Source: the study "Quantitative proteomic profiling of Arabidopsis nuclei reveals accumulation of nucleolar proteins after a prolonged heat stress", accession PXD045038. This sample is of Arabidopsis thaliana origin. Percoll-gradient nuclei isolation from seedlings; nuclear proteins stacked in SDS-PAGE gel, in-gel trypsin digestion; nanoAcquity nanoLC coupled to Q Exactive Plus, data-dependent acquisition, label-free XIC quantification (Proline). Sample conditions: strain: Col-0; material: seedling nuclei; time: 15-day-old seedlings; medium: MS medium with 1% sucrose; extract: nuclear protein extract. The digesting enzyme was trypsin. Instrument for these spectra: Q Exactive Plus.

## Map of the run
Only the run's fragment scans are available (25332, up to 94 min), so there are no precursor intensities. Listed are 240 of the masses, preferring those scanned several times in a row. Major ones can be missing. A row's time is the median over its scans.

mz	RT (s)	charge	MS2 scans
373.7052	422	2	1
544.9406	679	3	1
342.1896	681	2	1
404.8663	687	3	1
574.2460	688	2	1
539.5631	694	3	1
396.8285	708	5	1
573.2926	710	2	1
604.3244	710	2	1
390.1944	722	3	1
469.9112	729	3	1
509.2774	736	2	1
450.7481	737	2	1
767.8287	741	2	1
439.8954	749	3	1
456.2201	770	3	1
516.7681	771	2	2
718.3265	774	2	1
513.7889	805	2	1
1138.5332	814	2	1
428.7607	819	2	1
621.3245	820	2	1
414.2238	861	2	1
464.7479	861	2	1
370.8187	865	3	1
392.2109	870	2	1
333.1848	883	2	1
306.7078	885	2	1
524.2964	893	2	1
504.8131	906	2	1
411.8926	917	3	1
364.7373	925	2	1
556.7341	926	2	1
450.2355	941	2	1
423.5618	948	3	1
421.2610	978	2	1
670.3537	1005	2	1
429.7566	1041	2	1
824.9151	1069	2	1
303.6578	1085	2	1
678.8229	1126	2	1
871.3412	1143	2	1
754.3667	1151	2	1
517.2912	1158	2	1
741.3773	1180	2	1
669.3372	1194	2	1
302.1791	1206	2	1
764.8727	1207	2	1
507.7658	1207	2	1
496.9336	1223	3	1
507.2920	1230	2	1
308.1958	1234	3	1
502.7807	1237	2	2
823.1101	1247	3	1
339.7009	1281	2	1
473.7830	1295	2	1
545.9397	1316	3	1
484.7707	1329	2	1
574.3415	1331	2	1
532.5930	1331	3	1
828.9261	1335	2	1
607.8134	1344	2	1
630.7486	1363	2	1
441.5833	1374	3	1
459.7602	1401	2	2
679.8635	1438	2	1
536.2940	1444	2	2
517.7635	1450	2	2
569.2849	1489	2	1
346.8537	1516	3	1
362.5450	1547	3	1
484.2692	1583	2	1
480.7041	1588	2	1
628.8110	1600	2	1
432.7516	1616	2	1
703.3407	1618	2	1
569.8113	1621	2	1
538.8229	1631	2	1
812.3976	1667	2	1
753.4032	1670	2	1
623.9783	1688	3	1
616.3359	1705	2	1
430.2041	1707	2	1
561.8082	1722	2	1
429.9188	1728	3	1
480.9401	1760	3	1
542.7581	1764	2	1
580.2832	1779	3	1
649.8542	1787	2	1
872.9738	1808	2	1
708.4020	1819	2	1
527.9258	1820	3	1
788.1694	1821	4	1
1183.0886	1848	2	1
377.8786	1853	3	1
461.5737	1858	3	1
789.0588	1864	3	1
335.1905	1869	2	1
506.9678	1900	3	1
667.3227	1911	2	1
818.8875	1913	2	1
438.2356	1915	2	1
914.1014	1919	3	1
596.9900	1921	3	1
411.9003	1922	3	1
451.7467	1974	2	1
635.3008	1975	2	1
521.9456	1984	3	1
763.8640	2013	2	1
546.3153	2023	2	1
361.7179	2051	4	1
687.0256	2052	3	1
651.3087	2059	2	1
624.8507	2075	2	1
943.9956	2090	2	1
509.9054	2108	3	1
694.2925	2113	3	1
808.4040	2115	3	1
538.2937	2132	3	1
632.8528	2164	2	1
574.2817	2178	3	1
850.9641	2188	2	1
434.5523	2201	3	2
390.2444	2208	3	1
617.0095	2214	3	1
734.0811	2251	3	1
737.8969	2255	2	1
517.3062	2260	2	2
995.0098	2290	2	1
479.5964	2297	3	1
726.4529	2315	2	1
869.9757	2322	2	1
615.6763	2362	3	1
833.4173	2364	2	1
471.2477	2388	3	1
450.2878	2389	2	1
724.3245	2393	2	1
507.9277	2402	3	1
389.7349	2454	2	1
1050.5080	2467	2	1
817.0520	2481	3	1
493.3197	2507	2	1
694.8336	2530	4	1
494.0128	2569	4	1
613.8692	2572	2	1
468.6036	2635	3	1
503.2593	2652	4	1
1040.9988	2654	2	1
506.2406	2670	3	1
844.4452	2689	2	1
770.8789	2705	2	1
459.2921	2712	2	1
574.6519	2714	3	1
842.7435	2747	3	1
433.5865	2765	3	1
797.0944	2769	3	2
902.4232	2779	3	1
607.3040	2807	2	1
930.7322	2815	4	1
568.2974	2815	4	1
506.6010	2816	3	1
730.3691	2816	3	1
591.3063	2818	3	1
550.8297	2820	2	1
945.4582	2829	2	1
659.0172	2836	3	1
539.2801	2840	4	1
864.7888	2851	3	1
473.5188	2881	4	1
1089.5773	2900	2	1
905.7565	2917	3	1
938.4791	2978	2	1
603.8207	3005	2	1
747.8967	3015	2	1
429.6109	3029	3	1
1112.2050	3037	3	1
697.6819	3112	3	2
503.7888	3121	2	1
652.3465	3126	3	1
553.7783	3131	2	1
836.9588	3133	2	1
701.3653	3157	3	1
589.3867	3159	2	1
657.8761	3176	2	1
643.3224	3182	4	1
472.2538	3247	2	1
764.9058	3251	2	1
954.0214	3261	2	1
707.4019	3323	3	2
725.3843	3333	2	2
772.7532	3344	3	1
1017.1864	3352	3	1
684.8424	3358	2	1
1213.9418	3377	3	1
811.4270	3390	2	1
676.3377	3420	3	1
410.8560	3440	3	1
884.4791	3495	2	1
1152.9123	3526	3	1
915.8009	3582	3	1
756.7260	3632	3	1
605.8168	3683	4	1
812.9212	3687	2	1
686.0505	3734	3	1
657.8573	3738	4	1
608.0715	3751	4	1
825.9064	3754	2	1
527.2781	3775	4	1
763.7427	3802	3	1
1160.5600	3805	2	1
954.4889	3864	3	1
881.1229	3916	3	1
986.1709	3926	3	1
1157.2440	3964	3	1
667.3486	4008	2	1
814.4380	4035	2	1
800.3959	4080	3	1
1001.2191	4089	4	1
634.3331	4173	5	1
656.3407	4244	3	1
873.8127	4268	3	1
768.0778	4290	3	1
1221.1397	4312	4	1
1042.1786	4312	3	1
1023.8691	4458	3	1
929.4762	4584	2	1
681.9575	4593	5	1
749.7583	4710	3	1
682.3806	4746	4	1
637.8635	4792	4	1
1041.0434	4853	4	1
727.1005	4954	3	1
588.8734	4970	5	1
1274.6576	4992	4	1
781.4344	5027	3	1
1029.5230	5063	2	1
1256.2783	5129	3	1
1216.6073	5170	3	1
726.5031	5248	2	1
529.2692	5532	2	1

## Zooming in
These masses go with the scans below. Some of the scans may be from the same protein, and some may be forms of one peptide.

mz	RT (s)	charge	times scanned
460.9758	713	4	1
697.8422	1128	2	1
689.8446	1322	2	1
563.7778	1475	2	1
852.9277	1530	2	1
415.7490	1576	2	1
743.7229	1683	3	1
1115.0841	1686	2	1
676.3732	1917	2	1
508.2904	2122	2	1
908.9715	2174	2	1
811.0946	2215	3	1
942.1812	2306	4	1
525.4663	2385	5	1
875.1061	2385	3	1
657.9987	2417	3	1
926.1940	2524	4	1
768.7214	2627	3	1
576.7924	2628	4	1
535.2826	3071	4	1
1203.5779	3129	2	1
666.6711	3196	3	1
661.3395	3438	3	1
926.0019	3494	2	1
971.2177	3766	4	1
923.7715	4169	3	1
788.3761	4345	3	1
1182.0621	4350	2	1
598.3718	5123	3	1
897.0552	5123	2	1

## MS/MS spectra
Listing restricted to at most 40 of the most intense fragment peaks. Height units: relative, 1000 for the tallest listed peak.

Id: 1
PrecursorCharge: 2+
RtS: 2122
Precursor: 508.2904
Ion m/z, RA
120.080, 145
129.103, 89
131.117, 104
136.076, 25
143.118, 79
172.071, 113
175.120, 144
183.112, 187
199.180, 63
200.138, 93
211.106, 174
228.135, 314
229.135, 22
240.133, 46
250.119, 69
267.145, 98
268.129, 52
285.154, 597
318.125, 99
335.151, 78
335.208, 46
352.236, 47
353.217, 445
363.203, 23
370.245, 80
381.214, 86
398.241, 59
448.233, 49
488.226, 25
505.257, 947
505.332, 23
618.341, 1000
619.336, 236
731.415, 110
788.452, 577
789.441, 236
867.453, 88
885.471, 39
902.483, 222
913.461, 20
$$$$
Call: LNGLLGLC[+57.0215]R, 99%
From: Bifunctional inhibitor/lipid-transfer protein/seed storage 2S albumin superfamily protein (At4g22513, A8MQX6)
Annotated peaks: {"618.341": "y5", "505.257": "y4", "285.154": "b3", "788.452": "y7", "228.135": "b2", "902.483": "y8", "211.106": "b2-NH3", "175.120": "y1", "172.071": "internal NG", "318.125": "y2-NH3", "267.145": "b3-H2O", "200.138": "a2", "381.214": "b4-NH3", "370.245": "a4", "335.151": "y2", "398.241": "b4", "268.129": "b3-NH3", "448.233": "y3", "885.471": "y8-NH3", "488.226": "y4-NH3"}

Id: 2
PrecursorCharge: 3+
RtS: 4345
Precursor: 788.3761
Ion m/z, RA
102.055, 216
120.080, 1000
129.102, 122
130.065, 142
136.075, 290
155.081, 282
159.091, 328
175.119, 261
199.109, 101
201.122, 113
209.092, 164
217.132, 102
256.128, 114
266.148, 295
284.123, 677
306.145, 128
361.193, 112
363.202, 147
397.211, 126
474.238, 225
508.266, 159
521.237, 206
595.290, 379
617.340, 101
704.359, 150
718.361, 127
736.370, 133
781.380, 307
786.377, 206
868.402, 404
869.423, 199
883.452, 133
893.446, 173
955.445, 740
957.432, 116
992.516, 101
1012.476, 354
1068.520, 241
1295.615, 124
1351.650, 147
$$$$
Call: EPPPAPFFEPGELSSWSFWR, 99%
From: Aquaporin PIP1-1 (PIP1-1, P61837)
Annotated peaks: {"120.080": "imm(F)", "955.445": "y7", "284.123": "internal EPG", "868.402": "y6", "595.290": "y4", "1012.476": "b9", "159.091": "imm(W)", "781.380": "y5", "266.148": "internal PPA", "155.081": "internal PG", "175.119": "y1", "1068.520": "y8", "474.238": "b5-H2O", "102.055": "a1", "521.237": "internal PFFE", "209.092": "b2-H2O", "508.266": "y3", "1351.650": "y11", "363.202": "internal PPPA", "883.452": "b8", "736.370": "b7", "306.145": "b3-H2O", "718.361": "b7-H2O", "397.211": "internal PGEL", "1295.615": "b12", "201.122": "internal LS", "361.193": "y2", "199.109": "a2"}

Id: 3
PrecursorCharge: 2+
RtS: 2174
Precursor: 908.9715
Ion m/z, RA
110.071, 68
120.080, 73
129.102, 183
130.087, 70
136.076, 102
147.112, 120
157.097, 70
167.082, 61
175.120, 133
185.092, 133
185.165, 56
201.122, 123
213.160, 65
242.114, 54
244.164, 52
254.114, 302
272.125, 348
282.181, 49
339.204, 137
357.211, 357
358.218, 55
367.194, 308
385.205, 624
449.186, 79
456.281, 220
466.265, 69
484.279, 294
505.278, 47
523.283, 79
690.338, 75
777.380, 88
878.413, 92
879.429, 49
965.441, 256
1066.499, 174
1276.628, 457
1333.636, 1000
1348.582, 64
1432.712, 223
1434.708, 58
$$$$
Call: PSSLVGPLTSTSGALNC[+57.0215]R, 99%
From: Probable pectate lyase 18 (At4g24780, Q9C5M8)
Annotated peaks: {"1333.636": "y13", "385.205": "b4", "1276.628": "y12", "357.211": "a4", "272.125": "b3", "367.194": "b4-H2O", "254.114": "b3-H2O", "484.279": "b5", "965.441": "y9", "1432.712": "y14", "456.281": "a5", "1066.499": "y10", "175.120": "y1", "185.092": "b2", "201.122": "internal SL", "878.413": "y8", "777.380": "y7", "523.283": "b6-H2O", "449.186": "y3", "690.338": "y6", "157.097": "a2", "466.265": "b5-H2O", "213.160": "internal LV", "167.082": "b2-H2O", "185.165": "internal LV-CO"}

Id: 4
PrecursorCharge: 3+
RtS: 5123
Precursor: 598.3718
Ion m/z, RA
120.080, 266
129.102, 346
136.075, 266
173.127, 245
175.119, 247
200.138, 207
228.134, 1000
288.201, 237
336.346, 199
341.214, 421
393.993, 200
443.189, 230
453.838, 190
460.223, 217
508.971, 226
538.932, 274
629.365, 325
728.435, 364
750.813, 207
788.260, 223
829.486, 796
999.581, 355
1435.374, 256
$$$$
Call: LNILNLLGITVNLNLR, 99%
From: Bifunctional inhibitor/lipid-transfer protein/seed storage 2S albumin superfamily protein (At4g22513, A8MQX6)
Annotated peaks: {"228.134": "b2", "829.486": "y7", "341.214": "b3", "728.435": "y6", "999.581": "y9", "629.365": "y5", "175.119": "y1", "288.201": "y2", "200.138": "a2"}

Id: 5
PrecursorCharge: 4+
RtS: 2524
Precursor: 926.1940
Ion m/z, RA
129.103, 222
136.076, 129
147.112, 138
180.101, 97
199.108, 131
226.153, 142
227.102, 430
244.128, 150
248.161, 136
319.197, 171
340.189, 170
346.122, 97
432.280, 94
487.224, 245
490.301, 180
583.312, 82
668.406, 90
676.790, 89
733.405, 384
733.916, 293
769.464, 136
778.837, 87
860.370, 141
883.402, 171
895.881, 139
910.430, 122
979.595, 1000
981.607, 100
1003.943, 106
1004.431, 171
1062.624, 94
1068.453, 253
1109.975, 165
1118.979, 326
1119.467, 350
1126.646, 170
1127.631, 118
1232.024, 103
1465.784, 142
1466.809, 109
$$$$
Call: KPEEVGAGDQGHM[+15.9949]FGYATDETPELM[+15.9949]PLTHVLATK, 55%; alternatively KPEEVGAGDQGH[+15.9949]MFGYATDETPELM[+15.9949]PLTHVLATK, 15%
Localization is not certain.
From: S-adenosylmethionine synthase 4 (METK4, Q9LUT2), if the peptide is right
Annotated peaks, assuming the first: {"979.595": "y9", "227.102": "internal PE", "733.405": "y13++", "1118.979": "b21++", "1068.453": "b20++", "487.224": "internal PELM[+15.9949]", "129.103": "y1-H2O", "490.301": "y9++", "319.197": "y3", "883.402": "b9", "340.189": "internal PEL", "1126.646": "y10", "1109.975": "b21-H2O++", "226.153": "b2", "1465.784": "y13", "860.370": "b16++", "895.881": "b17++", "147.112": "y1", "769.464": "y7", "248.161": "y2", "199.108": "internal TP", "136.076": "imm(Y)", "1003.943": "b19++", "1232.024": "b23++", "346.122": "internal TDE", "432.280": "y4", "1062.624": "y10-CH4SO", "668.406": "y6", "676.790": "b13++", "778.837": "b15++", "583.312": "b5"}

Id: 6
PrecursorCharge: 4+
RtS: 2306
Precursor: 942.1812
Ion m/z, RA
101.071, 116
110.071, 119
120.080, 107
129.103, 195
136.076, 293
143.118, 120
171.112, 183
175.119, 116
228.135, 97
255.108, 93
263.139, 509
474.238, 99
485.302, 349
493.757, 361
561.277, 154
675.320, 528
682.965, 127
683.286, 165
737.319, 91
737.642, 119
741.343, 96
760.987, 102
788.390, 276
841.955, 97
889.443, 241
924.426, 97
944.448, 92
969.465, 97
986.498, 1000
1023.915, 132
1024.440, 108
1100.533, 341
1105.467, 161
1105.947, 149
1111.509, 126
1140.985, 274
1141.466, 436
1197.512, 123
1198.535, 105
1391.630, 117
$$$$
Call: HGYFHVVNNDYTHWEM[+15.9949]YAIGGSANPTINSQGNR, 90%
From: Probable pectate lyase 18 (At4g24780, Q9C5M8) (or a close relative)
Annotated peaks: {"986.498": "y9", "675.320": "y6", "493.757": "y9++", "1100.533": "y10", "136.076": "imm(Y)", "788.390": "y7", "1140.985": "b18++", "889.443": "y8", "171.112": "internal IG", "1105.467": "b17++", "561.277": "y5", "1023.915": "b16++", "682.965": "b16+++", "1197.512": "b19++", "143.118": "internal IG-CO", "110.071": "imm(H)", "175.119": "y1", "101.071": "imm(Q)", "120.080": "imm(F)", "760.987": "b18+++", "474.238": "y4", "969.465": "y9-NH3", "228.135": "internal IN", "741.343": "b6", "737.319": "b17+++"}

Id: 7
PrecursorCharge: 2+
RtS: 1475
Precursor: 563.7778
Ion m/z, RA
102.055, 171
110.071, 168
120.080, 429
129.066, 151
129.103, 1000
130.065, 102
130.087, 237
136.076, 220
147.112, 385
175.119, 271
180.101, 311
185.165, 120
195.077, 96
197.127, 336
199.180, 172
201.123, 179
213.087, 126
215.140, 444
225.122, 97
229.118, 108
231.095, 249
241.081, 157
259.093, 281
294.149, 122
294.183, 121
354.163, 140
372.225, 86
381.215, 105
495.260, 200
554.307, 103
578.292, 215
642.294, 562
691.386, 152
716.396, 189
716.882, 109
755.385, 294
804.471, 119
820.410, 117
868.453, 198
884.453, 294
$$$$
Call: EELIM[+15.9949]NSFK, 99%
From: Probable pectate lyase 18 (At4g24780, Q9C5M8) (or a close relative)
Annotated peaks: {"129.103": "y1-H2O", "642.294": "y5", "120.080": "imm(F)", "147.112": "y1", "755.385": "y6", "259.093": "b2", "231.095": "a2", "130.087": "y1-NH3", "578.292": "y5-CH4SO", "495.260": "y4", "868.453": "y7", "102.055": "a1", "241.081": "b2-H2O", "354.163": "b3-H2O", "294.183": "y2", "381.215": "y3"}

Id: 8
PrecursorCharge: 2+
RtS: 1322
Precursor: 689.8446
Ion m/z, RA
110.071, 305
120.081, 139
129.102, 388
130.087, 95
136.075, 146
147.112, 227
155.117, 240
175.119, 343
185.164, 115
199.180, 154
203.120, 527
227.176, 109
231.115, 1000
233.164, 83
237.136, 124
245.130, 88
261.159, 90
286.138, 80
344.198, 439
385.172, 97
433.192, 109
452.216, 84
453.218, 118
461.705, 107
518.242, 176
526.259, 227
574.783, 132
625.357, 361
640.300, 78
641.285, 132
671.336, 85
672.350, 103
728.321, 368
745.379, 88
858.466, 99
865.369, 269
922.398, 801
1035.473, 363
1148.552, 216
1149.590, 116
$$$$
Call: VMLLGHSDTYSR, 70%; alternatively VMLLGHSDSYTR, 30%
More than one sequence is compatible with the scan.
From: Probable pectate lyase 18 (At4g24780, Q9C5M8), if the peptide is right
Annotated peaks, assuming the first: {"231.115": "b2", "922.398": "y8", "203.120": "a2", "344.198": "b3", "728.321": "y6", "1035.473": "y9", "175.119": "y1", "110.071": "imm(H)", "865.369": "y7", "526.259": "y4", "1148.552": "y10", "518.242": "y9++", "136.075": "imm(Y)", "641.285": "y5", "574.783": "y10++", "433.192": "y7++", "461.705": "y8++", "245.130": "internal ML", "640.300": "y11++"}

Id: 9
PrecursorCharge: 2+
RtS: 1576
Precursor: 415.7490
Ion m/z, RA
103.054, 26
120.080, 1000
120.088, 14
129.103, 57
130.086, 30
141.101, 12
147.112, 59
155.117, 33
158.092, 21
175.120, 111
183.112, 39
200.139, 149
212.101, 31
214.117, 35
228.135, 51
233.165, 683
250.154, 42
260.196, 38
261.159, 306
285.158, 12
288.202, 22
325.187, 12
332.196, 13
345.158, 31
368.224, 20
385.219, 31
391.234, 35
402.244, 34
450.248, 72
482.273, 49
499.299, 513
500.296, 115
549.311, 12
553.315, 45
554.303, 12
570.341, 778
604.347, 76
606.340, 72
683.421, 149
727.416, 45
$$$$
Call: FLAPNIR, 99%
From: Probable pectate lyase 18 (At4g24780, Q9C5M8)
Annotated peaks: {"120.080": "imm(F)", "570.341": "y5", "233.165": "a2", "499.299": "y4", "261.159": "b2", "200.139": "internal NI-CO", "683.421": "y6", "175.120": "y1", "228.135": "internal NI", "482.273": "y4-NH3", "553.315": "y5-NH3", "250.154": "y4++", "402.244": "y3", "385.219": "y3-NH3", "212.101": "internal PN", "288.202": "y2", "158.092": "y1-NH3", "332.196": "b3", "325.187": "internal PNI"}

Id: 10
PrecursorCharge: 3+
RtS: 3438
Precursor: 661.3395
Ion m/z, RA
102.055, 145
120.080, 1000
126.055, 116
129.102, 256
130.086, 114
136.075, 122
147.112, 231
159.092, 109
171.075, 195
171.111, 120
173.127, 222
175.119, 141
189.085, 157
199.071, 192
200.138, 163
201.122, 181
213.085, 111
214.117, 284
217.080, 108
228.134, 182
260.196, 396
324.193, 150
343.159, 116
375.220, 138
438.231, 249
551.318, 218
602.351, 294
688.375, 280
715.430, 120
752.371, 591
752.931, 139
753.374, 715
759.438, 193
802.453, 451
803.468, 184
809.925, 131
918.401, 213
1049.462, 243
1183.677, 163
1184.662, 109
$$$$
Call: ESFDFRPGMISINLDLK, 99%
From: S-adenosylmethionine synthase 4 (METK4, Q9LUT2)
Annotated peaks: {"120.080": "imm(F)", "802.453": "y7", "260.196": "y2", "602.351": "y5", "129.102": "y1-H2O", "147.112": "y1", "173.127": "internal IS-CO", "918.401": "b8-H2O", "199.071": "b2-H2O", "228.134": "internal IN", "201.122": "internal IS", "200.138": "internal IN-CO", "189.085": "a2", "102.055": "a1", "375.220": "y3", "809.925": "y14++", "715.430": "y6", "343.159": "internal NLD", "130.086": "y1-NH3", "217.080": "b2"}

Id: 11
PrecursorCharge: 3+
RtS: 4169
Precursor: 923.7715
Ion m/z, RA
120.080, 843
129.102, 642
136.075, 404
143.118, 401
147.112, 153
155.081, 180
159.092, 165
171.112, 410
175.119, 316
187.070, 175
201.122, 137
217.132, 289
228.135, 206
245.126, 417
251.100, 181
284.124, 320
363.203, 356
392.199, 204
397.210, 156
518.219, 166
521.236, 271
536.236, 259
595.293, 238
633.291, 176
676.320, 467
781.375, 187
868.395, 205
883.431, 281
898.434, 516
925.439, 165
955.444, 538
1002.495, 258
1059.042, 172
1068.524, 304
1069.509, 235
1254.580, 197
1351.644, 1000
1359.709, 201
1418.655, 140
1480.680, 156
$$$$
Against scan 2, this peptide measures about 406.19 Da heavier. The peaks in common include that scan's y1, y4, y5, y6, y7, y8 and y11. Moved by the same mass: scan 2's b9 to 1418.655 (b12 here).
Call: DYKEPPPAPFFEPGELSSWSFWR, 99%
From: Aquaporin PIP1-1 (PIP1-1, P61837)
Annotated peaks: {"1351.644": "y11", "120.080": "imm(F)", "955.444": "y7", "898.434": "b8", "676.320": "y11++", "245.126": "internal PF", "136.075": "imm(Y)", "363.203": "internal PPPA", "284.124": "internal EPG", "175.119": "y1", "1068.524": "y8", "217.132": "internal PF-CO", "521.236": "internal PFFE", "536.236": "b4", "595.293": "y4", "868.395": "y6", "392.199": "internal PFF", "1254.580": "y10", "781.375": "y5", "251.100": "a2", "155.081": "internal PG", "633.291": "b5", "187.070": "internal GE", "518.219": "b4-H2O", "159.092": "imm(W)", "397.210": "internal PGEL", "1480.680": "y12", "1418.655": "b12", "201.122": "internal LS"}

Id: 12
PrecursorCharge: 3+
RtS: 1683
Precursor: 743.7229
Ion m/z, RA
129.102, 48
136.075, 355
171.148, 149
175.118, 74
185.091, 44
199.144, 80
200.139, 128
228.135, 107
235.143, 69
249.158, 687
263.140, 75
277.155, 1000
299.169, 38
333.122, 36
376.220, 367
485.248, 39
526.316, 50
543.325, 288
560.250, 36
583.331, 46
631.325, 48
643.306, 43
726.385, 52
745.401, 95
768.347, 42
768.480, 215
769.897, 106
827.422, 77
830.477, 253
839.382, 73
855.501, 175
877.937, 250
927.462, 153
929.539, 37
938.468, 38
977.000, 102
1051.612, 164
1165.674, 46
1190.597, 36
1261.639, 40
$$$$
Call: IYVVTDSGNDNPVSPKPGTLR, 99%
From: Probable pectate lyase 18 (At4g24780, Q9C5M8)
Annotated peaks: {"277.155": "b2", "249.158": "a2", "376.220": "b3", "136.075": "imm(Y)", "543.325": "y5", "877.937": "y17++", "768.480": "y7", "855.501": "y8", "1051.612": "y10", "927.462": "y18++", "171.148": "internal VV-CO", "769.897": "y15++", "977.000": "y19++", "199.144": "internal VV", "827.422": "y16++", "263.140": "internal YV", "175.118": "y1", "235.143": "internal YV-CO", "726.385": "y14++", "526.316": "y10++", "1165.674": "y11", "583.331": "y11++", "185.091": "internal SP"}

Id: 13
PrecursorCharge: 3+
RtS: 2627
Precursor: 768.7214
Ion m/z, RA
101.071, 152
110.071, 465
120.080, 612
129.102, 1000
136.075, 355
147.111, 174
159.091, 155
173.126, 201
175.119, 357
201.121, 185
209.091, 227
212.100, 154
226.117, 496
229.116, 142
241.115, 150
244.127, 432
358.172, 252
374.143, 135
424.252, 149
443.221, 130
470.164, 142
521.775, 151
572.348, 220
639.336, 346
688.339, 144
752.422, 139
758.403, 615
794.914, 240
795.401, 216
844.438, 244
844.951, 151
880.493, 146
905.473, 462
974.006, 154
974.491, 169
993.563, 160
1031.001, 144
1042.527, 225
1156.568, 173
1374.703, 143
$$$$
Call: DKNMQVTIAFNHFGEGLVQR, 99%
From: Probable pectate lyase 18 (At4g24780, Q9C5M8) (or a close relative)
Annotated peaks: {"758.403": "y7", "120.080": "imm(F)", "226.117": "b2-H2O", "110.071": "imm(H)", "905.473": "y8", "244.127": "b2", "175.119": "y1", "358.172": "b3", "844.438": "y15++", "794.914": "y14++", "1042.527": "y9", "572.348": "y5", "173.126": "internal VT-CO", "201.121": "internal VT", "1156.568": "y10", "974.006": "y17++", "101.071": "imm(Q)", "521.775": "y9++", "1031.001": "y18++", "1374.703": "y12", "374.143": "internal NMQ"}

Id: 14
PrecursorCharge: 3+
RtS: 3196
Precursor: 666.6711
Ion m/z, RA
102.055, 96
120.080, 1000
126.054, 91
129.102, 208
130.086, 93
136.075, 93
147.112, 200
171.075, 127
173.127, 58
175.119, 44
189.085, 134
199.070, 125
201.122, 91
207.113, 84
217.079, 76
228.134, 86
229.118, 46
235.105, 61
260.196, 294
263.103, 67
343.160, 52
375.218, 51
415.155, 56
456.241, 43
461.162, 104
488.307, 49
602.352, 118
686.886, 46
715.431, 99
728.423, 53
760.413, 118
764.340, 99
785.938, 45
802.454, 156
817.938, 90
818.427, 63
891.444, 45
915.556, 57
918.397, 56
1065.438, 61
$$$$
Relative to scan 10, this peptide measures about 15.99 Da heavier. Shared peaks include that scan's b2, y1, y2, y3, y5, y6 and y7. Shifted by that mass, divided by the ion's charge: that scan's y14++ to 817.938.
Call: ESFDFRPGM[+15.9949]ISINLDLK, 99%
From: S-adenosylmethionine synthase 4 (METK4, Q9LUT2)
Annotated peaks: {"120.080": "imm(F)", "260.196": "y2", "129.102": "y1-H2O", "147.112": "y1", "802.454": "y7", "189.085": "a2", "199.070": "b2-H2O", "602.352": "y5", "760.413": "y13++", "461.162": "b4-H2O", "715.431": "y6", "764.340": "b6-H2O", "102.055": "a1", "130.086": "y1-NH3", "201.122": "internal IS", "817.938": "y14++", "228.134": "internal IN", "207.113": "internal SF-CO", "217.079": "b2", "263.103": "internal FD", "1065.438": "b9-H2O", "235.105": "internal SF", "173.127": "internal IS-CO", "915.556": "y8", "918.397": "b8-H2O", "343.160": "internal NLD", "375.218": "y3", "488.307": "y4", "686.886": "y12++", "229.118": "internal LD", "456.241": "internal INLD"}

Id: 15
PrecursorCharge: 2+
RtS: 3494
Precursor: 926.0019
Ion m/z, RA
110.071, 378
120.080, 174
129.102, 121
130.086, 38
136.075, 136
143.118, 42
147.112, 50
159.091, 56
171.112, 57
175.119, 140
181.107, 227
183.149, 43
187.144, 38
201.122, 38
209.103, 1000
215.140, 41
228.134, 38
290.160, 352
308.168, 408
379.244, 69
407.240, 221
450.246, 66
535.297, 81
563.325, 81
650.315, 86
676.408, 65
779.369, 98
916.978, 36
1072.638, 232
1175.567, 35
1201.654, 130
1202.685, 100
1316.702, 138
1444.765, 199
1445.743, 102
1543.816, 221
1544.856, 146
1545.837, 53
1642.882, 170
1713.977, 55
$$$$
Call: HAVVQDEPLWIIFQR, 99%
From: Probable pectate lyase 18 (At4g24780, Q9C5M8)
Annotated peaks: {"209.103": "b2", "308.168": "b3", "110.071": "imm(H)", "290.160": "b3-H2O", "1072.638": "y8", "181.107": "a2", "1543.816": "y12", "407.240": "b4", "1444.765": "y11", "120.080": "imm(F)", "1642.882": "y13", "175.119": "y1", "1316.702": "y10", "1201.654": "y9", "779.369": "b7", "650.315": "b6", "535.297": "b5", "563.325": "y4", "379.244": "a4", "450.246": "y3", "676.408": "y5", "171.112": "internal AV", "159.091": "imm(W)", "143.118": "internal AV-CO", "228.134": "internal VQ", "916.978": "precursor-H2O++", "1175.567": "b10"}

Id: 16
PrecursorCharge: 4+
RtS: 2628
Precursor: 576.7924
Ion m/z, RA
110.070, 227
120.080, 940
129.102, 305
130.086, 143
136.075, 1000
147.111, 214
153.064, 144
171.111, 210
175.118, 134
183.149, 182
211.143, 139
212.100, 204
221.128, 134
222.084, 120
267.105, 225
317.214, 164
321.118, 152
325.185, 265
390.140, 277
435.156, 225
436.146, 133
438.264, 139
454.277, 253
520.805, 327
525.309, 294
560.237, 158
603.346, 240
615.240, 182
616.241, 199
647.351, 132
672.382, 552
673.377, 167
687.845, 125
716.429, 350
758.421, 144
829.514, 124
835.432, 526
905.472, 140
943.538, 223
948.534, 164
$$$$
Same neutral mass as scan 13, at another charge and at about the same time. Recurring here: scan 13's y1, y7 and y8.
Call: DKNMQVTIAFNHFGEGLVQR, 60%
From: Probable pectate lyase 18 (At4g24780, Q9C5M8) (or a close relative), if the peptide is right
Annotated peaks: {"120.080": "imm(F)", "835.432": "y15-H2O++", "110.070": "imm(H)", "758.421": "y7", "905.472": "y8", "175.118": "y1", "687.845": "y12++"}
Apparently also in the isolation window: LPNILTGLQGK, charge 2, m/z 577.35; its peaks: y1 147.111, b2 211.143, b3 325.185, y6 603.346, y7 716.429, y8 829.514

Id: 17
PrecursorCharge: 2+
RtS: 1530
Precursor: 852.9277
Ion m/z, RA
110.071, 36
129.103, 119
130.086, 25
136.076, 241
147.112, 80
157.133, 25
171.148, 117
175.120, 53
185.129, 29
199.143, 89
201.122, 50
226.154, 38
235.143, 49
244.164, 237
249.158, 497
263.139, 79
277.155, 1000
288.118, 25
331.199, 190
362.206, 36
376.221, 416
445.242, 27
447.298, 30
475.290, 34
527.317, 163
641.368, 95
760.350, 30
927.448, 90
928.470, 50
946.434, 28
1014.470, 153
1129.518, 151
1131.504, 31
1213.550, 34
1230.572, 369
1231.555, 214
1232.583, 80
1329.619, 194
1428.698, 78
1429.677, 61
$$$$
Compared with scan 12, this peptide measures about 524.31 Da lighter. Recurring here: scan 12's b2 and b3. Moved by the same mass: that scan's y8 to 331.199 (y3 here), y10 to 527.317 (y5 here), y11 to 641.368 (y6 here).
Call: IYVVTDSGNDNPVSPK, 99%
From: Probable pectate lyase 18 (At4g24780, Q9C5M8)
Annotated peaks: {"277.155": "b2", "249.158": "a2", "376.221": "b3", "1230.572": "y12", "136.076": "imm(Y)", "244.164": "y2", "1329.619": "y13", "331.199": "y3", "527.317": "y5", "1014.470": "y10", "1129.518": "y11", "129.103": "y1-H2O", "171.148": "internal VV-CO", "641.368": "y6", "927.448": "y9", "199.143": "internal VV", "147.112": "y1", "263.139": "internal YV", "1428.698": "y14", "201.122": "internal VT", "235.143": "internal YV-CO", "226.154": "y2-H2O", "362.206": "internal YVV", "475.290": "b4", "1213.550": "y12-NH3", "447.298": "a4", "130.086": "y1-NH3"}

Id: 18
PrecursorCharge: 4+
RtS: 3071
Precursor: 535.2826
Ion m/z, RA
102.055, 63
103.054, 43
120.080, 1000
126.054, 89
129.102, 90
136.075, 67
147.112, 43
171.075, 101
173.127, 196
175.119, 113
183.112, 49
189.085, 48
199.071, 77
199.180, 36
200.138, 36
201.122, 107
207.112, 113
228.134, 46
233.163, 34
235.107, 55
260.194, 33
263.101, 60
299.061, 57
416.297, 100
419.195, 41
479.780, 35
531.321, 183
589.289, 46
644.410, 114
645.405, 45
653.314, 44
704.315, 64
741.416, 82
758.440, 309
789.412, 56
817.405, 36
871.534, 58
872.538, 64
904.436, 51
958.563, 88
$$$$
Relative to scan 10, this peptide measures about 156.10 Da heavier. Moved by the same mass: that scan's y2 to 416.297 (y3 here), y3 to 531.321 (y4 here), y5 to 758.440 (y6 here), y6 to 871.534 (y7 here), y7 to 958.563 (y8 here).
Call: ESFDFRPGMISINLDLKR, 90%
From: S-adenosylmethionine synthase 4 (METK4, Q9LUT2)
Annotated peaks: {"120.080": "imm(F)", "758.440": "y6", "173.127": "internal IS-CO", "531.321": "y4", "644.410": "y5", "175.119": "y1", "207.112": "internal SF-CO", "201.122": "internal IS", "416.297": "y3", "958.563": "y8", "741.416": "y6-NH3", "199.071": "b2-H2O", "872.538": "y7 isotope", "102.055": "a1", "263.101": "internal FD", "871.534": "y7", "235.107": "internal SF", "183.112": "internal IS-H2O", "189.085": "a2", "228.134": "internal IN", "200.138": "y3-NH3++", "479.780": "y8++"}

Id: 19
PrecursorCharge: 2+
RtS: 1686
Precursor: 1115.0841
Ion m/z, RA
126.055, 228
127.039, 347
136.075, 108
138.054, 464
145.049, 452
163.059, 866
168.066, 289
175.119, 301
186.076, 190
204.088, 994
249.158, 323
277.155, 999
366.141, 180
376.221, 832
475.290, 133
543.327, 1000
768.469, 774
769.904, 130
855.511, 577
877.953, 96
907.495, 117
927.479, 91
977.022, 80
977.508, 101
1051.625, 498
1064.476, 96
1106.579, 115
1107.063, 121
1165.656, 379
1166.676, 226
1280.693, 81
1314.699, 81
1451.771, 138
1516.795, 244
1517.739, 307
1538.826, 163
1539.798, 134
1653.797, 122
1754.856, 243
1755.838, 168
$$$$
Same neutral mass as scan 12, at another charge and at about the same time. The peaks in common include scan 12's y7, y8, y10, y11, y15++, y17++, y18++ and y19++.
Call: IYVVTDSGNDNPVSPKPGTLR, 99%
From: Probable pectate lyase 18 (At4g24780, Q9C5M8)
Annotated peaks: {"543.327": "y5", "277.155": "b2", "376.221": "b3", "768.469": "y7", "855.511": "y8", "1051.625": "y10", "1165.656": "y11", "249.158": "a2", "175.119": "y1", "1754.856": "y17", "1451.771": "y14", "475.290": "b4", "769.904": "y15++", "1653.797": "y16", "1106.579": "precursor-NH3++", "136.075": "imm(Y)", "877.953": "y17++", "1064.476": "b10", "927.479": "y18++", "1280.693": "y12", "977.022": "y19++"}

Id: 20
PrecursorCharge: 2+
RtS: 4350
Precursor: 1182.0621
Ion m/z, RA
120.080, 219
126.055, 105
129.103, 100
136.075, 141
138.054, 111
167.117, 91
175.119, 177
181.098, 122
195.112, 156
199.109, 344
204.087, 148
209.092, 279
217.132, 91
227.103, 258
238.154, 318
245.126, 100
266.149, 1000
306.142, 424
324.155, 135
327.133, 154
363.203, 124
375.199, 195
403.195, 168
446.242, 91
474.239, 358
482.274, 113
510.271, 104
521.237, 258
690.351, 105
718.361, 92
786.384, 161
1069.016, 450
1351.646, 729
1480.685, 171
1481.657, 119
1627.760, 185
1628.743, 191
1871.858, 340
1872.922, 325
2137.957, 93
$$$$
Compared with scan 11, this peptide measures about 406.18 Da lighter. The peaks in common include that scan's y1, y11 and y12. Moved by the same mass: scan 11's b5 to 227.103 (b2 here).
Call: EPPPAPFFEPGELSSWSFWR, 90%
From: Aquaporin PIP1-1 (PIP1-1, P61837)
Annotated peaks: {"266.149": "internal PPA", "1351.646": "y11", "1069.016": "y18++", "306.142": "b3-H2O", "474.239": "b5-H2O", "199.109": "a2", "1871.858": "y15", "209.092": "b2-H2O", "521.237": "internal PFFE", "227.103": "b2", "120.080": "imm(F)", "1627.760": "y13", "175.119": "y1", "1480.685": "y12", "403.195": "b4-H2O", "195.112": "internal PP", "324.155": "b3", "363.203": "internal PPPA", "510.271": "internal PPAPF", "245.126": "internal PF", "718.361": "b7-H2O", "217.132": "internal PF-CO", "167.117": "internal PP-CO"}

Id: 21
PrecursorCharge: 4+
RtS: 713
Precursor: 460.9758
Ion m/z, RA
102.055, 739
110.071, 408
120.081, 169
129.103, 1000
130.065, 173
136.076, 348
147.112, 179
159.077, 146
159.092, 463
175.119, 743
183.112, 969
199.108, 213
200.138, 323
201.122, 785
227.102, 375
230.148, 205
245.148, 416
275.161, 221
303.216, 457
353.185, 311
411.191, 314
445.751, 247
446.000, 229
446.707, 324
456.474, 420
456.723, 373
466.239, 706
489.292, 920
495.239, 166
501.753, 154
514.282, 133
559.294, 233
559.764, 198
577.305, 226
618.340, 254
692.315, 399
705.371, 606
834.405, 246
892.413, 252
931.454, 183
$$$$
Call: EVTKHEDAPESEWKR, 99%
From: Probable pectate lyase 18 (At4g24780, Q9C5M8)
Annotated peaks: {"489.292": "y3", "201.122": "a2", "175.119": "y1", "102.055": "a1", "466.239": "y7++", "705.371": "y5", "159.092": "imm(W)", "303.216": "y2", "456.474": "precursor-H2O++++", "245.148": "y3++", "110.071": "imm(H)", "692.315": "y11++", "227.102": "internal PE", "456.723": "precursor-NH3++++", "446.707": "b8-H2O++", "411.191": "b7-H2O++", "353.185": "y5++", "618.340": "y4", "892.413": "b8-H2O", "834.405": "y6", "577.305": "b5-H2O", "199.108": "b5+++", "230.148": "internal TK", "559.764": "b10-H2O++", "931.454": "y7", "495.239": "b9-H2O++", "501.753": "y8++"}

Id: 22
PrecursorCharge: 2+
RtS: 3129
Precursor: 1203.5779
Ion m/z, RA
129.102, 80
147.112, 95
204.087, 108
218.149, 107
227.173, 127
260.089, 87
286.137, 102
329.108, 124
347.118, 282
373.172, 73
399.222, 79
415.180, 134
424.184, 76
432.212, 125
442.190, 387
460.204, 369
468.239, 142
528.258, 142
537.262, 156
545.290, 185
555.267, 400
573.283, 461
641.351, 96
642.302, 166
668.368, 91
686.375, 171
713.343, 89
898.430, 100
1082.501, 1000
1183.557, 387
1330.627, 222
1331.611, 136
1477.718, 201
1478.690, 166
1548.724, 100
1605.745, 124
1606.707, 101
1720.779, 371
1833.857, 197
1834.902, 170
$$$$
Call: SSGDLLLN[+0.9840]GAFFTPSGGAASSSYAK, 98%
From: Probable pectate lyase 18 (At4g24780, Q9C5M8)
Annotated peaks: {"1082.501": "y12", "573.283": "b6", "555.267": "y5", "442.190": "b5-H2O", "1183.557": "y13", "1720.779": "y18", "460.204": "b5", "347.118": "b4", "1330.627": "y14", "1477.718": "y15", "1833.857": "y19", "545.290": "a6", "686.375": "b7", "642.302": "y6", "537.262": "y5-H2O", "468.239": "y4", "227.173": "internal LL", "329.108": "b4-H2O", "1605.745": "y17", "218.149": "y2", "286.137": "internal GDL", "898.430": "y10", "1548.724": "y16", "147.112": "y1", "668.368": "b7-H2O", "713.343": "y7", "260.089": "internal SGD", "129.102": "y1-H2O", "399.222": "internal GDLL", "373.172": "internal SGDL"}

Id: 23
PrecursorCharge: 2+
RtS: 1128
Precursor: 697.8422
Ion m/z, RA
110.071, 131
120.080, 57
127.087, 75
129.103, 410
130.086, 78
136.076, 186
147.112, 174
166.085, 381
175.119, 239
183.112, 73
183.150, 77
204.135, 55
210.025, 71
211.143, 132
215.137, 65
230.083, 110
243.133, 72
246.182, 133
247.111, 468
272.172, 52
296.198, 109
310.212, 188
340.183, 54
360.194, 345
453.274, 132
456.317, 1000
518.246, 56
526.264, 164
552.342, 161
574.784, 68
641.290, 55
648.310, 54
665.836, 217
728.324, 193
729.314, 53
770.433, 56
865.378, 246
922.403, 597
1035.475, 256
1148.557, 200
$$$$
Call: VM[+15.9949]LLGHSDTYSR, 70%; alternatively VM[+15.9949]LLGHSDSYTR, 30%
More than one sequence is compatible with the scan.
From: Probable pectate lyase 18 (At4g24780, Q9C5M8), if the peptide is right
Annotated peaks, assuming the first: {"922.403": "y8", "247.111": "b2", "360.194": "b3", "1035.475": "y9", "865.378": "y7", "175.119": "y1", "1148.557": "y10", "728.324": "y6", "136.076": "imm(Y)", "526.264": "y4", "110.071": "imm(H)", "296.198": "b3-CH4SO", "183.112": "b2-CH4SO", "574.784": "y10++", "518.246": "y9++", "641.290": "y5", "648.310": "y11++"}

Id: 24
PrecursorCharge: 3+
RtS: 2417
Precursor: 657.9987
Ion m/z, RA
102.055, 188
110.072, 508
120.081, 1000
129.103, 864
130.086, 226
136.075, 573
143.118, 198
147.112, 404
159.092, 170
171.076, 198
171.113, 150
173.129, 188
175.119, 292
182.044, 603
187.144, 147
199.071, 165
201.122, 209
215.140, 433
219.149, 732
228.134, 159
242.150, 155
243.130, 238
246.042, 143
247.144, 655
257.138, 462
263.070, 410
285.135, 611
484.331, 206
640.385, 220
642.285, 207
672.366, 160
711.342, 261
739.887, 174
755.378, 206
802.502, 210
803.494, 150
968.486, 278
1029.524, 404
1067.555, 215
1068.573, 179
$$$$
Against scan 7, the neutral mass is about 845.43 Da heavier. Shared peaks include that scan's y1, y5 and y6.
Call: DM[+15.9949]TIQLKEELIM[+15.9949]NSFK, 90%
From: Probable pectate lyase 18 (At4g24780, Q9C5M8) (or a close relative)
Annotated peaks: {"120.081": "imm(F)", "129.103": "y1-H2O", "263.070": "b2", "147.112": "y1", "130.086": "y1-NH3", "642.285": "y5", "755.378": "y6", "102.055": "imm(E)", "739.887": "y12-NH3++", "199.071": "b2-CH4SO"}

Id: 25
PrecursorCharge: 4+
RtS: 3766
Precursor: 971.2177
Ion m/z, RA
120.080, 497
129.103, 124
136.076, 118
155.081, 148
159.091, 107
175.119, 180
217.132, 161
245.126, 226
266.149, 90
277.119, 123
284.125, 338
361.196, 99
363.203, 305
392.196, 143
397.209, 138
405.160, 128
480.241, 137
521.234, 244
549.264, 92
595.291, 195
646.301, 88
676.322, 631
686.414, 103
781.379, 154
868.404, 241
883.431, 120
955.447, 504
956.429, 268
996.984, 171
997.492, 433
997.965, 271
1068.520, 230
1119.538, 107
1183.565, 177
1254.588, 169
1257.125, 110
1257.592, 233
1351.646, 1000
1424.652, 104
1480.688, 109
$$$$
Relative to scan 11, this peptide measures about 1112.55 Da heavier. Shared peaks include scan 11's y5, y6, y7, y8, y10, y11, y11++ and y12.
Call: QPIGTSAQSDKDYKEPPPAPFFEPGELSSWSFWR, 90%
From: Aquaporin PIP1-1 (PIP1-1, P61837)
Annotated peaks: {"1351.646": "y11", "676.322": "y11++", "955.447": "y7", "120.080": "imm(F)", "997.492": "b19-NH3++", "284.125": "internal EPG", "363.203": "internal PPPA", "868.404": "y6", "1257.592": "b23-NH3++", "1068.520": "y8", "245.126": "internal PF", "595.291": "y4", "175.119": "y1", "996.984": "b19-H2O++", "1254.588": "y10", "217.132": "internal PF-CO", "781.379": "y5", "155.081": "internal PG", "392.196": "internal PFF", "397.209": "internal PGEL", "480.241": "b5-NH3", "277.119": "internal FE", "136.076": "imm(Y)", "1257.125": "b23-H2O++", "1480.688": "y12", "1119.538": "b21-NH3++", "159.091": "imm(W)", "361.196": "y2", "266.149": "internal PPA"}

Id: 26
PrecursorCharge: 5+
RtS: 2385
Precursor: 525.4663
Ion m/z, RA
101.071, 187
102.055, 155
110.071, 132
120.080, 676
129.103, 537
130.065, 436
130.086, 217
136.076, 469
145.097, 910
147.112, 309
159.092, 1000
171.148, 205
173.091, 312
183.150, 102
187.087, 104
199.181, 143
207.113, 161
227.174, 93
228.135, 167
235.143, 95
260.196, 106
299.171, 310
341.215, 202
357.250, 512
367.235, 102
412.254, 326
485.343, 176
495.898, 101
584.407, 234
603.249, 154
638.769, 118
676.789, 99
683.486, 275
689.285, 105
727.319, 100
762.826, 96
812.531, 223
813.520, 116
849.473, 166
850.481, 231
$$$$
Call: TAAYGHFGRDDADFTWEVVKPLK, 90%
From: S-adenosylmethionine synthase 4 (METK4, Q9LUT2)
Annotated peaks: {"159.092": "imm(W)", "145.097": "a2", "120.080": "imm(F)", "129.103": "y1-H2O", "357.250": "y3", "136.076": "imm(Y)", "173.091": "b2", "147.112": "y1", "683.486": "y6", "584.407": "y5", "812.531": "y7", "130.086": "y1-NH3", "485.343": "y4", "102.055": "imm(E)", "110.071": "imm(H)", "260.196": "y2", "689.285": "b13++", "762.826": "b14++"}

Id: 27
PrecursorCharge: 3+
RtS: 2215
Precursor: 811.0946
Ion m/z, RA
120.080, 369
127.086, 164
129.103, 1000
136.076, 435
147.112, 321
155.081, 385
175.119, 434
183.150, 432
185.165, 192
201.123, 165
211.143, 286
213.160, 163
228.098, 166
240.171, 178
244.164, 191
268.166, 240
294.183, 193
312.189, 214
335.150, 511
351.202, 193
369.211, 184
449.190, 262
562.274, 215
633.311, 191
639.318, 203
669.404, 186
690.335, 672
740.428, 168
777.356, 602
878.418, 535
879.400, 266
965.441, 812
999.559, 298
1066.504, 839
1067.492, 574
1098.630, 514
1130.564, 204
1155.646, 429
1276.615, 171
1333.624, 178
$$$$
Relative to scan 3, this peptide measures about 614.33 Da heavier. The peaks in common include scan 3's y1, y3, y6, y8, y9, y10 and y12. Moved by the same mass: that scan's b4 to 999.559 (b11 here), b5 to 1098.630 (b12 here).
Call: ASSLGAKPSSLVGPLTSTSGALNC[+57.0215]R, 99%
From: Probable pectate lyase 18 (At4g24780, Q9C5M8)
Annotated peaks: {"1066.504": "y10", "965.441": "y9", "690.335": "y6", "777.356": "y7", "878.418": "y8", "1098.630": "b12", "335.150": "y2", "175.119": "y1", "183.150": "internal PL-CO", "1155.646": "b13", "155.081": "internal GP", "999.559": "b11", "211.143": "internal PL", "449.190": "y3", "268.166": "internal GPL", "562.274": "y4", "185.165": "internal LV-CO", "633.311": "y5", "369.211": "internal GPLT", "1276.615": "y12", "228.098": "b3-H2O", "201.123": "internal SL", "127.086": "internal GP-CO", "213.160": "internal LV"}

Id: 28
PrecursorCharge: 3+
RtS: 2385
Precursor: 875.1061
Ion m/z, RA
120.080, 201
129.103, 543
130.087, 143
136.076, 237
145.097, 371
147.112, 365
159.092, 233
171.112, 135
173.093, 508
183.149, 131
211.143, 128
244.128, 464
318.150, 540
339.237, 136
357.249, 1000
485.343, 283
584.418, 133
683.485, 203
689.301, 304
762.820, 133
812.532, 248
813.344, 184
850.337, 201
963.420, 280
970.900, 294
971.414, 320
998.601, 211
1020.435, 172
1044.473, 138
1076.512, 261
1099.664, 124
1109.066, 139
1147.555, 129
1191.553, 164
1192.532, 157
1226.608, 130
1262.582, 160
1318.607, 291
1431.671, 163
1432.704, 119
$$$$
The same neutral mass as scan 26, at another charge and at about the same time. The peaks in common include scan 26's b13++, b14++, y1, y3, y4, y5, y6 and y7.
Call: TAAYGHFGRDDADFTWEVVKPLK, 99%
From: S-adenosylmethionine synthase 4 (METK4, Q9LUT2)
Annotated peaks: {"357.249": "y3", "129.103": "y1-H2O", "173.093": "b2", "244.128": "b3", "145.097": "a2", "147.112": "y1", "689.301": "b13++", "970.900": "b17++", "485.343": "y4", "1076.512": "b10", "812.532": "y7", "136.076": "imm(Y)", "159.092": "imm(W)", "998.601": "y8", "683.485": "y6", "120.080": "imm(F)", "813.344": "b15++", "1020.435": "b18++", "130.087": "y1-NH3", "1109.066": "y19++", "339.237": "y3-H2O", "584.418": "y5", "762.820": "b14++", "183.149": "internal PL-CO", "211.143": "internal PL", "1099.664": "y9"}

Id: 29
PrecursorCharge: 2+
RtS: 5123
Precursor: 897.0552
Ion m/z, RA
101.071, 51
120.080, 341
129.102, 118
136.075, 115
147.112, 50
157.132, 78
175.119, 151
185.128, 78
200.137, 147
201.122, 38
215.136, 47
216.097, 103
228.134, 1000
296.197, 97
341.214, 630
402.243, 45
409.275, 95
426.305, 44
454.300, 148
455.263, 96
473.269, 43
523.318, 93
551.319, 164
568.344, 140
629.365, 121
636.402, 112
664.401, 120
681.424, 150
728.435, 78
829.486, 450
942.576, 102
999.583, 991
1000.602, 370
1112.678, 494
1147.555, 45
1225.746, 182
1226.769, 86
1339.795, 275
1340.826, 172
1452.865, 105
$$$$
Same neutral mass as scan 4, in a different charge state and at about the same time. Shared peaks include that scan's b2, b3, y1, y5, y6, y7 and y9.
Call: LNILNLLGITVNLNLR, 99%
From: Bifunctional inhibitor/lipid-transfer protein/seed storage 2S albumin superfamily protein (At4g22513, A8MQX6)
Annotated peaks: {"228.134": "b2", "999.583": "y9", "341.214": "b3", "1112.678": "y10", "829.486": "y7", "1339.795": "y12", "1225.746": "y11", "551.319": "b5-NH3", "175.119": "y1", "681.424": "b6", "454.300": "b4", "200.137": "a2", "568.344": "b5", "629.365": "y5", "664.401": "b6-NH3", "1452.865": "y13", "942.576": "y8", "728.435": "y6", "215.136": "internal IT", "402.243": "y3", "426.305": "a4", "201.122": "internal TV"}

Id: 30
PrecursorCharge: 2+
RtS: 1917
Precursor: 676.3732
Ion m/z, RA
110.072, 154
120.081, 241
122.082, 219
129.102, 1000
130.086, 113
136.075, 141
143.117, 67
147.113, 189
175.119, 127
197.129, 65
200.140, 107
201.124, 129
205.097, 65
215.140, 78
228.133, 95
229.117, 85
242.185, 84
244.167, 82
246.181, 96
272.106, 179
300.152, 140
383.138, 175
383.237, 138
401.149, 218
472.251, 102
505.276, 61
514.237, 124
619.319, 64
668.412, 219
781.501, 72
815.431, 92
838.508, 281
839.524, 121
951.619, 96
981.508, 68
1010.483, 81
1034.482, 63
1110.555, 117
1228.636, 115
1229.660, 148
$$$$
Call: LKEELIMNSFK, 90%
From: Probable pectate lyase 18 (At4g24780, Q9C5M8) (or a close relative)
Annotated peaks: {"129.102": "y1-H2O", "120.081": "imm(F)", "147.113": "y1", "1110.555": "y9", "130.086": "y1-NH3", "242.185": "b2", "981.508": "y8"}

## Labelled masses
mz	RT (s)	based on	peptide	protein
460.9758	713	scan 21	EVTKHEDAPESEWKR	At4g24780
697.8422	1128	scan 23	VM[+15.9949]LLGHSDTYSR (uncertain)	At4g24780, if the peptide is right
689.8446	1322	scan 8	VMLLGHSDTYSR (uncertain)	At4g24780, if the peptide is right
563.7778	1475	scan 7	EELIM[+15.9949]NSFK	At4g24780 (or a close relative)
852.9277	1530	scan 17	IYVVTDSGNDNPVSPK	At4g24780
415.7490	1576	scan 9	FLAPNIR	At4g24780
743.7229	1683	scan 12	IYVVTDSGNDNPVSPKPGTLR	At4g24780
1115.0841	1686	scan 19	IYVVTDSGNDNPVSPKPGTLR	At4g24780
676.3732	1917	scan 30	LKEELIMNSFK	At4g24780 (or a close relative)
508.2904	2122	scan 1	LNGLLGLC[+57.0215]R	Bifunctional inhibitor/lipid-transfer protein/seed storage 2S albumin superfamily protein (A8MQX6)
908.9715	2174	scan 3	PSSLVGPLTSTSGALNC[+57.0215]R	At4g24780
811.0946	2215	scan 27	ASSLGAKPSSLVGPLTSTSGALNC[+57.0215]R	At4g24780
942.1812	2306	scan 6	HGYFHVVNNDYTHWEM[+15.9949]YAIGGSANPTINSQGNR	At4g24780 (or a close relative)
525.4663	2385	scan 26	TAAYGHFGRDDADFTWEVVKPLK	METK4
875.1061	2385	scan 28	TAAYGHFGRDDADFTWEVVKPLK	METK4
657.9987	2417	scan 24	DM[+15.9949]TIQLKEELIM[+15.9949]NSFK	At4g24780 (or a close relative)
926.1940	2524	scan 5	KPEEVGAGDQGHM[+15.9949]FGYATDETPELM[+15.9949]PLTHVLATK (uncertain)	METK4, if the peptide is right
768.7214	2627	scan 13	DKNMQVTIAFNHFGEGLVQR	At4g24780 (or a close relative)
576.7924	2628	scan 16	DKNMQVTIAFNHFGEGLVQR (uncertain)	At4g24780 (or a close relative), if the peptide is right
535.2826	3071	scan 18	ESFDFRPGMISINLDLKR	METK4
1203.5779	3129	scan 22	SSGDLLLN[+0.9840]GAFFTPSGGAASSSYAK	At4g24780
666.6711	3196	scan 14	ESFDFRPGM[+15.9949]ISINLDLK	METK4
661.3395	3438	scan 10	ESFDFRPGMISINLDLK	METK4
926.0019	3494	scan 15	HAVVQDEPLWIIFQR	At4g24780
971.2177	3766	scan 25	QPIGTSAQSDKDYKEPPPAPFFEPGELSSWSFWR	PIP1-1
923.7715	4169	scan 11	DYKEPPPAPFFEPGELSSWSFWR	PIP1-1
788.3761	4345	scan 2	EPPPAPFFEPGELSSWSFWR	PIP1-1
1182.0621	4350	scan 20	EPPPAPFFEPGELSSWSFWR	PIP1-1
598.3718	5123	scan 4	LNILNLLGITVNLNLR	Bifunctional inhibitor/lipid-transfer protein/seed storage 2S albumin superfamily protein (A8MQX6)
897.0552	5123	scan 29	LNILNLLGITVNLNLR	Bifunctional inhibitor/lipid-transfer protein/seed storage 2S albumin superfamily protein (A8MQX6)

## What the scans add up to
- Scans 1, 4 and 29: 2 peptides of Bifunctional inhibitor/lipid-transfer protein/seed storage 2S albumin superfamily protein (At4g22513, A8MQX6). These scans cover residues 80-104 of its 115 residues.
- Scans 2, 11, 20 and 25: 3 peptides of Aquaporin PIP1-1 (PIP1-1, P61837). These scans cover residues 19-52 of its 286 residues.
- Scans 3, 6, 7, 9, 12, 13, 15, 17, 19, 21, 22, 24, 27 and 30: 13 peptides of Probable pectate lyase 18 (At4g24780, Q9C5M8). These scans cover residues 98-149, 267-286, 292-331, 335-349 and 354-403 of its 408 residues. 5 of the peptides could also come from a close relative. Scans 8, 16 and 23 may belong here too.
- Scans 10, 14, 18, 26 and 28: 3 peptides of S-adenosylmethionine synthase 4 (METK4, Q9LUT2). These scans cover residues 339-356 and 365-387 of its 393 residues. Scan 5 may belong here too.